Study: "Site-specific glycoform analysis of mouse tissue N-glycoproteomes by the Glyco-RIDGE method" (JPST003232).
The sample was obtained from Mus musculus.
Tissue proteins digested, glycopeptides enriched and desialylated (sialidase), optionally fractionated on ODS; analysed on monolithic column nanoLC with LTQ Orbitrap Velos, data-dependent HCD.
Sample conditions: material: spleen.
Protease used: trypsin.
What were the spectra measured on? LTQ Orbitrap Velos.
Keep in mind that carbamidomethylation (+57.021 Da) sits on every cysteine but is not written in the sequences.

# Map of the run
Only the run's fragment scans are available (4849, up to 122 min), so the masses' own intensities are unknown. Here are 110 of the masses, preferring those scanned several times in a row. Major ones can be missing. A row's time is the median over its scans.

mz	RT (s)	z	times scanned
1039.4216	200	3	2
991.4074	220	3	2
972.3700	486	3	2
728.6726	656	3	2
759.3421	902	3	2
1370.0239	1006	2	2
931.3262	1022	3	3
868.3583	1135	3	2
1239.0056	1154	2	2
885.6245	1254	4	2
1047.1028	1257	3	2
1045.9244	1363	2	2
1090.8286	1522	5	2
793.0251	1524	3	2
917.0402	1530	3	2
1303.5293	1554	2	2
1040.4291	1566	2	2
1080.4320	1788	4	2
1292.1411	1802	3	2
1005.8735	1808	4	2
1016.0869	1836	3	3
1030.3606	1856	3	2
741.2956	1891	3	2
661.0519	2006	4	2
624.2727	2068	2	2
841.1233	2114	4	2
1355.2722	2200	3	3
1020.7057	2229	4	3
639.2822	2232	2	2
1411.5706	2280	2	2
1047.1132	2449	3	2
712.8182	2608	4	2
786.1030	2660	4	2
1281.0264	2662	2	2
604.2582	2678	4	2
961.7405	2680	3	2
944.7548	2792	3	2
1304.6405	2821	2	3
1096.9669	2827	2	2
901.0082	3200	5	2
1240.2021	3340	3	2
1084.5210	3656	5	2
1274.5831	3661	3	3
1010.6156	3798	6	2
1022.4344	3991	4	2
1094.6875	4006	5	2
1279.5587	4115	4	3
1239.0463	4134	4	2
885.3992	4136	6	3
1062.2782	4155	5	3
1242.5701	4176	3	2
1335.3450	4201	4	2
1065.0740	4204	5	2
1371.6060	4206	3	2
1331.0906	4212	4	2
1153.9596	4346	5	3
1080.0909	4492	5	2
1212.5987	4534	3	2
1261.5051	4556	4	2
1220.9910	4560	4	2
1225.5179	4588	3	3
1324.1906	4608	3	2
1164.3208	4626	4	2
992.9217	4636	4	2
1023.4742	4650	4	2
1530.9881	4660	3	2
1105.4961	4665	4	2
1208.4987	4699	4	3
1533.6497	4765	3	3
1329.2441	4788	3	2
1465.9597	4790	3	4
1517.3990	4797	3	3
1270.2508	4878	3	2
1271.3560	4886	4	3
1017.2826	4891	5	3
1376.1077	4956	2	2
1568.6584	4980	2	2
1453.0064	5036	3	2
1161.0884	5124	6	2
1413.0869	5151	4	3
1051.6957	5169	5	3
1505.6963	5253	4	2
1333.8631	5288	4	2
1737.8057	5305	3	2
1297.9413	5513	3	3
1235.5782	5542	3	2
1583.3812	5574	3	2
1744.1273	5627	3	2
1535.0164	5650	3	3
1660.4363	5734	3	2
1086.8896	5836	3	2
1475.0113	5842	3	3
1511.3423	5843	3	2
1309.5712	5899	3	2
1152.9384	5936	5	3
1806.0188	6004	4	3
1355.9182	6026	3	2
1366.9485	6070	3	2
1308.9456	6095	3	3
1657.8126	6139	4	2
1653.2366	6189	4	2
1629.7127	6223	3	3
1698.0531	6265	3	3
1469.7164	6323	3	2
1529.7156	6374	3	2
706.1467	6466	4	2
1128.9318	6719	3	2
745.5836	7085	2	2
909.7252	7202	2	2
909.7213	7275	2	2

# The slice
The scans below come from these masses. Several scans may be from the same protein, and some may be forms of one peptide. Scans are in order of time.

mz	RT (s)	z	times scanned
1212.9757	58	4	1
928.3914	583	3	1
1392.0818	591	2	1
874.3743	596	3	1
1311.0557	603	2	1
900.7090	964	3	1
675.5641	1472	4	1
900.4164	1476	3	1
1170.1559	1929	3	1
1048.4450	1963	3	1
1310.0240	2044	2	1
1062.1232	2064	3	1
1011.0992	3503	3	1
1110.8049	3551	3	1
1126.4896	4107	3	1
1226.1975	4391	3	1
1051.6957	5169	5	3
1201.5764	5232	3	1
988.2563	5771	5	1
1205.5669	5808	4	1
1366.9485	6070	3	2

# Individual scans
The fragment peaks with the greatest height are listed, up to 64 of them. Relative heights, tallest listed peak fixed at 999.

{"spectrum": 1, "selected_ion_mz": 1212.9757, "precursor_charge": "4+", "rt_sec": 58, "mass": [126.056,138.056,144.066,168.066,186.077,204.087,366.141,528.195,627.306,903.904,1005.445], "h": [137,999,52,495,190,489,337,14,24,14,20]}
Matched peaks: no ion series assigned
Best match: not identified

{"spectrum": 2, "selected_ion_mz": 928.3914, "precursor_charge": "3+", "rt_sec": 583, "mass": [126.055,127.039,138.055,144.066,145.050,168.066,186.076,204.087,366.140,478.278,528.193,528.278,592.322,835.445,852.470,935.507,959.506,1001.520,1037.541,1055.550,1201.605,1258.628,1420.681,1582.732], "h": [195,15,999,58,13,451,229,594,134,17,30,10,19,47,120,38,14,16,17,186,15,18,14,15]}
Matched peaks: b5 at 478.278 | b6 +N at 592.322 | HexNAc fragment oxonium at 138.055 | HexNAc fragment oxonium at 144.066 | HexNAc-2H2O oxonium at 168.066 | HexNAc-H2O oxonium at 186.076 | HexNAc oxonium at 204.087 | HexHexNAc oxonium at 366.140 | Hex2HexNAc oxonium at 528.193 | Y1²⁺ at 528.278 | Y0 at 852.470 | Y1 at 1055.550 | Y1+Fuc at 1201.605 | Y2 at 1258.628 | Y3 at 1420.681 | Y4 at 1582.732
Best match: GLIGHNN(+1930.69)K
How sure: 90%
Source protein: Low affinity immunoglobulin gamma Fc region receptor III-A (Fcgr4, A0A0B4J1G0)

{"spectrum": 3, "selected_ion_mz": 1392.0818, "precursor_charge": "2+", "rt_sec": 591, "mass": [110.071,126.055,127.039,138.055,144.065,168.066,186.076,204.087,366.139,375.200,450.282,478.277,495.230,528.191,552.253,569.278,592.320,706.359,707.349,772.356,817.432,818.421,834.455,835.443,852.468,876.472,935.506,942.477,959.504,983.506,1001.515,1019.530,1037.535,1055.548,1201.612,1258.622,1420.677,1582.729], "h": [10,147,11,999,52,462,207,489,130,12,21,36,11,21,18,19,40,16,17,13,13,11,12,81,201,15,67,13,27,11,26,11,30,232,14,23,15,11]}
Matched peaks: y3 +NNK at 375.200 | y5 +GH at 569.278 | b5 at 478.277 | b6 +N at 592.320 | b7 +N at 706.359 | y4-NH3 at 495.230 | y5-NH3 at 552.253 | a5 at 450.282 | HexNAc fragment oxonium at 138.055 | HexNAc fragment oxonium at 144.065 | HexNAc-2H2O oxonium at 168.066 | HexNAc-H2O oxonium at 186.076 | HexNAc oxonium at 204.087 | HexHexNAc oxonium at 366.139 | Hex2HexNAc oxonium at 528.191 | Y0 at 852.468 | Y1 at 1055.548 | Y1+Fuc at 1201.612 | Y2 at 1258.622 | Y3 at 1420.677 | Y4 at 1582.729 | Imm-H at 110.071
Best match: GLIGHNN(+1930.69)K
How sure: 90%
Source protein: Low affinity immunoglobulin gamma Fc region receptor III-A (Fcgr4, A0A0B4J1G0)

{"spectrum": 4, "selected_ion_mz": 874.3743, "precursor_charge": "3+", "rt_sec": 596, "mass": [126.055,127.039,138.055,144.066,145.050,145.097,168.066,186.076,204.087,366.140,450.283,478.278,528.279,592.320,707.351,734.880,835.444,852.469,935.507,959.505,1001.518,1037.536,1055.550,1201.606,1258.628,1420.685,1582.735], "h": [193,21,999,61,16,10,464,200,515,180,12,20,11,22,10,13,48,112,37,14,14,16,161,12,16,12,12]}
Matched peaks: b5 at 478.278 | b6 +N at 592.320 | a5 at 450.283 | HexNAc fragment oxonium at 138.055 | HexNAc fragment oxonium at 144.066 | HexNAc-2H2O oxonium at 168.066 | HexNAc-H2O oxonium at 186.076 | HexNAc oxonium at 204.087 | HexHexNAc oxonium at 366.140 | Y1²⁺ at 528.279 | Y0 at 852.469 | Y1 at 1055.550 | Y1+Fuc at 1201.606 | Y2 at 1258.628 | Y3 at 1420.685 | Y4 at 1582.735
Best match: GLIGHNN(+1768.64)K
How sure: 90%
Source protein: Low affinity immunoglobulin gamma Fc region receptor III-A (Fcgr4, A0A0B4J1G0)

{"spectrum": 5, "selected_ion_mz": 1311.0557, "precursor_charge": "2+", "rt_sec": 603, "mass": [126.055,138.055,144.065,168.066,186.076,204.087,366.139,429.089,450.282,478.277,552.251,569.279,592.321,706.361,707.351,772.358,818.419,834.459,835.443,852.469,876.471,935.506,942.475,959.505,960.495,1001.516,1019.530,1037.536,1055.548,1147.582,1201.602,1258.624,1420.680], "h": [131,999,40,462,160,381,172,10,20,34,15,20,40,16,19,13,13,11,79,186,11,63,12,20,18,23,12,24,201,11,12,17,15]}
Matched peaks: y5 at 569.279 | b5 at 478.277 | b6 +N at 592.321 | b7 +N at 706.361 | y5-NH3 at 552.251 | a5 at 450.282 | HexNAc fragment oxonium at 138.055 | HexNAc fragment oxonium at 144.065 | HexNAc-2H2O oxonium at 168.066 | HexNAc-H2O oxonium at 186.076 | HexNAc oxonium at 204.087 | HexHexNAc oxonium at 366.139 | Y0 at 852.469 | Y1 at 1055.548 | Y1+Fuc at 1201.602 | Y2 at 1258.624 | Y3 at 1420.680
Best match: GLIGHNN(+1768.64)K
How sure: 90%
Source protein: Low affinity immunoglobulin gamma Fc region receptor III-A (Fcgr4, A0A0B4J1G0)

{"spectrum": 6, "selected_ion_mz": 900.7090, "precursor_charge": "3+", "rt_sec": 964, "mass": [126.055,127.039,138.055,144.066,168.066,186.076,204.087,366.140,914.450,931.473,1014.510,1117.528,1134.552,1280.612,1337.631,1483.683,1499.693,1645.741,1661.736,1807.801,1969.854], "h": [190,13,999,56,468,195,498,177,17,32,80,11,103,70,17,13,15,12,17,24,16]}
Matched peaks: no ion series assigned
Best match: none found

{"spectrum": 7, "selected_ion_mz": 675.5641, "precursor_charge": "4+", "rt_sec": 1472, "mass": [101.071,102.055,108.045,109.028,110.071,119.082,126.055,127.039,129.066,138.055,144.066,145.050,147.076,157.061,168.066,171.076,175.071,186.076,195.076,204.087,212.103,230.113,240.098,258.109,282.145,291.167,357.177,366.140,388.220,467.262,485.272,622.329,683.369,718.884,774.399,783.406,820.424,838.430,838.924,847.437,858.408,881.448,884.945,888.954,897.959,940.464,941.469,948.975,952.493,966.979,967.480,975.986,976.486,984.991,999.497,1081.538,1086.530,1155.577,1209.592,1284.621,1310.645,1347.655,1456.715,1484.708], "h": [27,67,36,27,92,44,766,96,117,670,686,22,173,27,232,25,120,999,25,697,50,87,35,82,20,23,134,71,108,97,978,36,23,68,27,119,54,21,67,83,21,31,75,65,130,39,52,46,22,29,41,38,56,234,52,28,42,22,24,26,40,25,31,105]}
Matched peaks: y3 +SGK at 291.167 | y4 +P at 388.220 | y5 +P at 485.272 | y6 +H at 622.329 | y9 +STA at 881.448 | y14²⁺ at 683.369 | y15²⁺ +A at 718.884 | y16²⁺ +E at 783.406 | y17²⁺ +Q at 847.437 | y18²⁺ +T at 897.959 | y19²⁺ +S at 941.469 | b2 +SS at 175.071 | b14 at 1347.655 | b15 +H at 1484.708 | y5-H2O at 467.262 | y16-H2O²⁺ at 774.399 | y17-H2O²⁺ at 838.430 | y17-NH3²⁺ at 838.924 | y18-H2O²⁺ at 888.954 | b2-H2O at 157.061 | b3-H2O at 258.109 | a2 at 147.076 | a15 at 1456.715 | HexNAc fragment oxonium at 138.055 | HexNAc fragment oxonium at 144.066 | HexNAc-2H2O oxonium at 168.066 | HexNAc-H2O oxonium at 186.076 | HexNAc oxonium at 204.087 | HexHexNAc oxonium at 366.140 | Y0²⁺ at 984.991 | Y1²⁺ at 1086.530 | int. TQ-H2O at 212.103 | int. TQ at 230.113 | int. PPS at 282.145 | Imm-Q at 101.071 | Imm-E at 102.055 | Imm-H at 110.071
Best match: SSTQEATGRAVSTAHPPSGK plus O-linked sugar of composition HexNAc2Hex2 (+730.264 Da), site not determined
How sure: 90%
Source protein: Cochlin (Coch, Q62507)

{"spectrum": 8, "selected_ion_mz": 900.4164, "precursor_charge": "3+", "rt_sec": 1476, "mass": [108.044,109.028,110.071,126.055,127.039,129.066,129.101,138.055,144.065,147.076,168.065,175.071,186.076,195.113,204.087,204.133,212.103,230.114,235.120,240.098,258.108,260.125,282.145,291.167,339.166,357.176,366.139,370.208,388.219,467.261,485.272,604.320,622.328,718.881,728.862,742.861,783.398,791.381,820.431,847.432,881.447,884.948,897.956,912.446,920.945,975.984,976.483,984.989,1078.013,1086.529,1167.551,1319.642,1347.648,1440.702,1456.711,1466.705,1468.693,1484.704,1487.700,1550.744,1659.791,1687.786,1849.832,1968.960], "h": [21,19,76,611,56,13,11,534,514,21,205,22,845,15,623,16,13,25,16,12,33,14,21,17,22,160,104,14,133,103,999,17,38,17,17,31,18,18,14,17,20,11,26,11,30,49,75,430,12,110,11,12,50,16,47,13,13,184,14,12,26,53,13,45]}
Matched peaks: y2 +GK at 204.133 | y3 +S at 291.167 | y4 +P at 388.219 | y5 +P at 485.272 | y6 +H at 622.328 | y9 +STA at 881.447 | y12²⁺ +RAV at 604.320 | y15²⁺ +ATG at 718.881 | y16²⁺ +E at 783.398 | y17²⁺ +Q at 847.432 | y18²⁺ +T at 897.956 | b2 +SS at 175.071 | b14 at 1347.648 | b15 +H at 1484.704 | b15²⁺ at 742.861 | b16²⁺ +P at 791.381 | y1-H2O at 129.101 | y4-H2O at 370.208 | y5-H2O at 467.261 | b3-H2O at 258.108 | b15-H2O at 1466.705 | a2 at 147.076 | a15 at 1456.711 | HexNAc fragment oxonium at 138.055 | HexNAc fragment oxonium at 144.065 | HexNAc-2H2O oxonium at 168.065 | HexNAc-H2O oxonium at 186.076 | HexNAc oxonium at 204.087 | HexHexNAc oxonium at 366.139 | Y0²⁺ at 984.989 | Y1²⁺ at 1086.529 | Y0 at 1968.960 | int. PP at 195.113 | int. TQ-H2O at 212.103 | int. TQ at 230.114 | int. HP at 235.120 | int. STA at 260.125 | int. PPS at 282.145 | int. PPSG at 339.166 | Imm-H at 110.071
Best match: SSTQEATGRAVSTAHPPSGK plus O-linked sugar of composition HexNAc2Hex2 (+730.264 Da), site not determined
How sure: 90%
Source protein: Cochlin (Coch, Q62507)

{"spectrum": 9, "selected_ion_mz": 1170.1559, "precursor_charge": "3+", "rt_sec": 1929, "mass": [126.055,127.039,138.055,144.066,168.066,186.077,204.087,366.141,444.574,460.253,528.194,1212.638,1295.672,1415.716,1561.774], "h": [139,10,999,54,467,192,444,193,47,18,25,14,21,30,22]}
Matched peaks: no ion series assigned
Best match: none found

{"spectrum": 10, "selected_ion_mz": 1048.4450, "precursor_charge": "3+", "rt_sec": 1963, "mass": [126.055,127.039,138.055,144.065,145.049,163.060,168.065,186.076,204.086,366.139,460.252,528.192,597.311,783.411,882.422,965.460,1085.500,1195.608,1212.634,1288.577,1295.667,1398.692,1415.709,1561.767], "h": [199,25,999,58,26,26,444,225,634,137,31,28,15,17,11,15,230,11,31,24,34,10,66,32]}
Matched peaks: y4 at 460.252 | y5 +H at 597.311 | y7 +SV at 783.411 | HexNAc fragment oxonium at 138.055 | HexNAc fragment oxonium at 144.065 | HexNAc-2H2O oxonium at 168.065 | HexNAc-H2O oxonium at 186.076 | HexNAc oxonium at 204.086 | HexHexNAc oxonium at 366.139 | Hex2HexNAc oxonium at 528.192 | Y0 at 1212.634 | Y1 at 1415.709 | Y1+Fuc at 1561.767
Best match: N(+1930.69)TTISVHPSTR
How sure: 90%
Source protein: Vascular cell adhesion protein 1 (Vcam1, P29533)

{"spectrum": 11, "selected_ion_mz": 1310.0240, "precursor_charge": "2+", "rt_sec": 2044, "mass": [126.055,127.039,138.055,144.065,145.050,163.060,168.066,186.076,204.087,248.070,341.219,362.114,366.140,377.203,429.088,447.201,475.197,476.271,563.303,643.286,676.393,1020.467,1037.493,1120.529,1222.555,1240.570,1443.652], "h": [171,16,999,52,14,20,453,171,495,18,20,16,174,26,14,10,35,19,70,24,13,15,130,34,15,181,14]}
Matched peaks: y3 +TEK at 377.203 | y4 +V at 476.271 | y5 +S at 563.303 | y6 +I at 676.393 | b2 +SC at 248.070 | b3 +N at 362.114 | b4 +I at 475.197 | b6-H2O at 643.286 | a4 at 447.201 | HexNAc fragment oxonium at 138.055 | HexNAc fragment oxonium at 144.065 | HexNAc-2H2O oxonium at 168.066 | HexNAc-H2O oxonium at 186.076 | HexNAc oxonium at 204.087 | HexHexNAc oxonium at 366.140 | Y0 at 1037.493 | Y1 at 1240.570 | Y2 at 1443.652
Best match: SCN(+1581.56)ISVTEK
How sure: 90%
Source protein: Embigin (Emb, P21995)

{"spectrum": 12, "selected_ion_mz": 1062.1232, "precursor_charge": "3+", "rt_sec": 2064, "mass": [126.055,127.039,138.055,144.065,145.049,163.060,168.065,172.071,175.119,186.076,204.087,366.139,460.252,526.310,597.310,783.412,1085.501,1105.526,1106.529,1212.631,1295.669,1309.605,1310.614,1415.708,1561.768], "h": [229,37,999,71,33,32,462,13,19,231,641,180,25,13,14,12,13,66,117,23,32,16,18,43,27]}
Matched peaks: y1 +R at 175.119 | y4 +PST at 460.252 | y5 +H at 597.310 | y7 +SV at 783.412 | HexNAc fragment oxonium at 138.055 | HexNAc fragment oxonium at 144.065 | HexNAc-2H2O oxonium at 168.065 | HexNAc-H2O oxonium at 186.076 | HexNAc oxonium at 204.087 | HexHexNAc oxonium at 366.139 | Y0 at 1212.631 | Y1 at 1415.708 | Y1+Fuc at 1561.768
Best match: N(+1971.72)TTISVHPSTR
How sure: 90%
Source protein: Vascular cell adhesion protein 1 (Vcam1, P29533)

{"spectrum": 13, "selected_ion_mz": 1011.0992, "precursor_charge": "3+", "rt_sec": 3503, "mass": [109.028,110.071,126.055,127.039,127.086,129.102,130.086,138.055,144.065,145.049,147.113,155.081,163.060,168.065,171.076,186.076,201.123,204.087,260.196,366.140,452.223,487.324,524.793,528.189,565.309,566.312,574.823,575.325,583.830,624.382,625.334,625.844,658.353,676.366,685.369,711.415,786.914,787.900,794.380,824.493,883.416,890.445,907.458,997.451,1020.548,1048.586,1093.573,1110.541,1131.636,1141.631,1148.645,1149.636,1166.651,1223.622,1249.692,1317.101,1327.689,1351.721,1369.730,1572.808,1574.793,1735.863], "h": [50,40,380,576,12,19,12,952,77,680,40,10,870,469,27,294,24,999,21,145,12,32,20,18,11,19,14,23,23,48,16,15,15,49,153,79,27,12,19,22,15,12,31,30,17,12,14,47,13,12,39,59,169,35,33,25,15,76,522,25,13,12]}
Matched peaks: y1 +K at 147.113 | y2 +L at 260.196 | y4 +NI at 487.324 | y5 +H at 624.382 | y6 +S at 711.415 | y7 +L at 824.493 | b7 at 794.380 | b8 +I at 907.458 | b9 +L at 1020.548 | y1-H2O at 129.102 | y1-NH3 at 130.086 | b8-NH3 at 890.445 | a2 at 201.123 | HexNAc fragment oxonium at 138.055 | HexNAc fragment oxonium at 144.065 | HexNAc-2H2O oxonium at 168.065 | HexNAc-H2O oxonium at 186.076 | HexNAc oxonium at 204.087 | HexHexNAc oxonium at 366.140 | Hex2HexNAc oxonium at 528.189 | Y0²⁺ at 583.830 | Y1²⁺ at 685.369 | Y2²⁺ at 786.914 | Y0 at 1166.651 | Y1 at 1369.730 | Y2 at 1572.808 | int. NLSH at 452.223 | Imm-H at 110.071
Best match: EVN(+1864.63)LSHNILK
How sure: 90%
Source protein: Toll-like receptor 9 (Tlr9, Q9EQU3)

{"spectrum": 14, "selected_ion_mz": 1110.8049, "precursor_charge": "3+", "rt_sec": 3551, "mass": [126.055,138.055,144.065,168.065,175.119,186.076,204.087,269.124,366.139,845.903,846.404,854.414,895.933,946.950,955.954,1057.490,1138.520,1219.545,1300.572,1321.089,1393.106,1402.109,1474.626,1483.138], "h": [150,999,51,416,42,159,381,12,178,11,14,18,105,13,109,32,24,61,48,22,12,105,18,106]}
Matched peaks: no ion series assigned
Best match: no confident match

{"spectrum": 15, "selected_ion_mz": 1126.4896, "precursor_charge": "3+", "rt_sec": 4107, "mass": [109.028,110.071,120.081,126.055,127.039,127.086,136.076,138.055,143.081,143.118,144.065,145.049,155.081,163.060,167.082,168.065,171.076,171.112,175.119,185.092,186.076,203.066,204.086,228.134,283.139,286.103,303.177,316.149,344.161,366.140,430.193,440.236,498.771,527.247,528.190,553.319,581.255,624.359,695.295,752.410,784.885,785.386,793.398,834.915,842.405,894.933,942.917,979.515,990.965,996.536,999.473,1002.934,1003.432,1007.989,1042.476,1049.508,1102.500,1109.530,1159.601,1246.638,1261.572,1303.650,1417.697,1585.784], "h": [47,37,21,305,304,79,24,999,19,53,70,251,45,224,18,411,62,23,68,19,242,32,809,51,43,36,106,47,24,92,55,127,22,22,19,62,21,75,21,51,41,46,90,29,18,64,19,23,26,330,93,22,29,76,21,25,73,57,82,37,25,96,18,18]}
Matched peaks: y1 +R at 175.119 | y2 +Q at 303.177 | y3 +H at 440.236 | y4 +L at 553.319 | y5 +A at 624.359 | y6 +Q at 752.410 | y8 +PF at 996.536 | y8²⁺ at 498.771 | y9 +Y at 1159.601 | y10 +S at 1246.638 | y11 +G at 1303.650 | y12 +N at 1417.697 | y14 +PA at 1585.784 | y14²⁺ at 793.398 | b2 +SD at 203.066 | b3 +L at 316.149 | b4 +N at 430.193 | b5 +P at 527.247 | y8-NH3 at 979.515 | y14-NH3²⁺ at 784.885 | b6-NH3 at 581.255 | b7-NH3 at 695.295 | HexNAc fragment oxonium at 138.055 | HexNAc fragment oxonium at 144.065 | HexNAc-2H2O oxonium at 168.065 | HexNAc-H2O oxonium at 186.076 | HexNAc oxonium at 204.086 | HexHexNAc oxonium at 366.140 | Hex2HexNAc oxonium at 528.190 | Y0²⁺ at 1007.989 | Y1²⁺ at 1109.530 | int. LN at 228.134 | int. NPA at 283.139 | Imm-H at 110.071 | Imm-F at 120.081 | Imm-Y at 136.076 | y14-NH3²⁺ iso1 at 785.386
Best match: SDLNPANGSYPFQALHQR, glycosylated (about 1362 Da of glycan, composition uncertain)
How sure: 90%
Source protein: Putative phospholipase B-like 2 (Plbd2, Q3TCN2)

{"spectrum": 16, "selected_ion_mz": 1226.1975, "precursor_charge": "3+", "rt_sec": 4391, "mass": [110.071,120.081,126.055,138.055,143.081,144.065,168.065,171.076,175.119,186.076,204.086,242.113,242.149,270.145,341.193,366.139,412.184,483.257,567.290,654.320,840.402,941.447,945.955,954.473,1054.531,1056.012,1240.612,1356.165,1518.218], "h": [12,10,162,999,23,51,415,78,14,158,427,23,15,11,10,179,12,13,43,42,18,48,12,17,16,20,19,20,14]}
Matched peaks: y3 +GHK at 341.193 | y5 +PE at 567.290 | y6 +S at 654.320 | y7 +W at 840.402 | y8 +T at 941.447 | y9 +I at 1054.531 | y10 +W at 1240.612 | HexNAc fragment oxonium at 138.055 | HexNAc fragment oxonium at 144.065 | HexNAc-2H2O oxonium at 168.065 | HexNAc-H2O oxonium at 186.076 | HexNAc oxonium at 204.086 | HexHexNAc oxonium at 366.139 | Y0²⁺ at 954.473 | Y1²⁺ at 1056.012 | Imm-H at 110.071
Best match: IPNNTQWITWSPEGHK carrying about 1769 Da of N-glycan of unsettled composition
How sure: 90%
Source protein: Dipeptidyl peptidase 4 (Dpp4, P28843)

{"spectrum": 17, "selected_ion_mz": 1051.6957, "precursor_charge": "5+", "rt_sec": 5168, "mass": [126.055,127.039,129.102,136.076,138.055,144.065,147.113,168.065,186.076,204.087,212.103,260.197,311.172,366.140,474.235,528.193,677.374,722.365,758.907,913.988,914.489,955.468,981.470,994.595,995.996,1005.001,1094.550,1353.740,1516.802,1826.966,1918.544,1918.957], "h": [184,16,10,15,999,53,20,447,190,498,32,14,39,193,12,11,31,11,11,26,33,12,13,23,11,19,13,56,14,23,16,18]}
Matched peaks: no ion series assigned
Best match: unassigned

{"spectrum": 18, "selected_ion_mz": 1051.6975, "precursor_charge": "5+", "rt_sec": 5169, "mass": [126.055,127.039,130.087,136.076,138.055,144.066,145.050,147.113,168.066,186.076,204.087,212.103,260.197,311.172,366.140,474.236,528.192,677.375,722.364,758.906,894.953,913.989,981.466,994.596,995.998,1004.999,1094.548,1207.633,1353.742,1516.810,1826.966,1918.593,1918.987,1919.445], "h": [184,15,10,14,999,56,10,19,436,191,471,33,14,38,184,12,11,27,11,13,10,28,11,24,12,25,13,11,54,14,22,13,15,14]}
Matched peaks: no ion series assigned
Best match: no reliable match

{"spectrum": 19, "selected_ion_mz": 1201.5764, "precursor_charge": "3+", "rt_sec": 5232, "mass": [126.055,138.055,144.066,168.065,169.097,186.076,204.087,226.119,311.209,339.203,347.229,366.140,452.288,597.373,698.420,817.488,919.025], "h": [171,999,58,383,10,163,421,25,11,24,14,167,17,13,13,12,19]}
Matched peaks: no ion series assigned
Best match: no reliable match

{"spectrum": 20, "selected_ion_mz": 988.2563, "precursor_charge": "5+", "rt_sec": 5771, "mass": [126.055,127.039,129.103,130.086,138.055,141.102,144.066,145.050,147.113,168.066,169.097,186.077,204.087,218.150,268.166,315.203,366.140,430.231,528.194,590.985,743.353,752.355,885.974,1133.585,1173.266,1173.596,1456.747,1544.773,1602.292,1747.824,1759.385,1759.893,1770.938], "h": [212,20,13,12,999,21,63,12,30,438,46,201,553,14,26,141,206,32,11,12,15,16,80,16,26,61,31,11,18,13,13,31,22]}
Matched peaks: no ion series assigned
Best match: unassigned

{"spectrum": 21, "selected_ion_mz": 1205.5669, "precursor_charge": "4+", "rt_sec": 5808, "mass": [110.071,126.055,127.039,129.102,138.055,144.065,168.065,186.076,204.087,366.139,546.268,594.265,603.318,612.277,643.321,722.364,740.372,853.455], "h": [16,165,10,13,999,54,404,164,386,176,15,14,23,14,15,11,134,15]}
Matched peaks: no ion series assigned
Best match: no confident match

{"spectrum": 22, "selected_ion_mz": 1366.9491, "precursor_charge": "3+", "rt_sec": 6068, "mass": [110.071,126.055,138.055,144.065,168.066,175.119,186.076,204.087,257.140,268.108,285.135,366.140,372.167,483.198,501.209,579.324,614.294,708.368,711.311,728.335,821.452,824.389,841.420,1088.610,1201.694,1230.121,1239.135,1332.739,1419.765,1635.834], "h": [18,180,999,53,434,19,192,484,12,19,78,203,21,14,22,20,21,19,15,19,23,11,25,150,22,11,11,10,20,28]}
Matched peaks: no ion series assigned
Best match: unknown

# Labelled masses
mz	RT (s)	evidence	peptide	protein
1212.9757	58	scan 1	no label	-
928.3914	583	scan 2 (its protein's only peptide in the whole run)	GLIGHNN(+1930.69)K	Fcgr4 (rests on one peptide)
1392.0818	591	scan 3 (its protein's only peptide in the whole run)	GLIGHNN(+1930.69)K	Fcgr4 (rests on one peptide)
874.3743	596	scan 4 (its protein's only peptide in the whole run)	GLIGHNN(+1768.64)K	Fcgr4 (rests on one peptide)
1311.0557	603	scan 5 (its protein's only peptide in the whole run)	GLIGHNN(+1768.64)K	Fcgr4 (rests on one peptide)
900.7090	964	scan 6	no label	-
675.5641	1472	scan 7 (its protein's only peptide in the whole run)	SSTQEATGRAVSTAHPPSGK with O-linked sugar of composition HexNAc2Hex2 (+730.264 Da); the site is not settled	Coch (rests on one peptide)
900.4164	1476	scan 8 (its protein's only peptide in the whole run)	SSTQEATGRAVSTAHPPSGK with O-linked sugar of composition HexNAc2Hex2 (+730.264 Da); the site is not settled	Coch (rests on one peptide)
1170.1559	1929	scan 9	no label	-
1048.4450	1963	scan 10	N(+1930.69)TTISVHPSTR	Vcam1
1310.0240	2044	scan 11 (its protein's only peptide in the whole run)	SCN(+1581.56)ISVTEK	Emb (rests on one peptide)
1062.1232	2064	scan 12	N(+1971.72)TTISVHPSTR	Vcam1
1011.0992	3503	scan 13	EVN(+1864.63)LSHNILK	Tlr9
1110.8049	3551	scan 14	no label	-
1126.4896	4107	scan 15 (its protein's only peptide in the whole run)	SDLNPANGSYPFQALHQR carrying about 1362 Da of N-glycan of unsettled composition	Plbd2 (rests on one peptide)
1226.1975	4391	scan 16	IPNNTQWITWSPEGHK with an N-glycan of about 1769 Da, composition not settled	Dpp4
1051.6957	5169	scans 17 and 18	no label	-
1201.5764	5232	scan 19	no label	-
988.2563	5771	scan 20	no label	-
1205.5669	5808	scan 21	no label	-
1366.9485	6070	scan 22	no label	-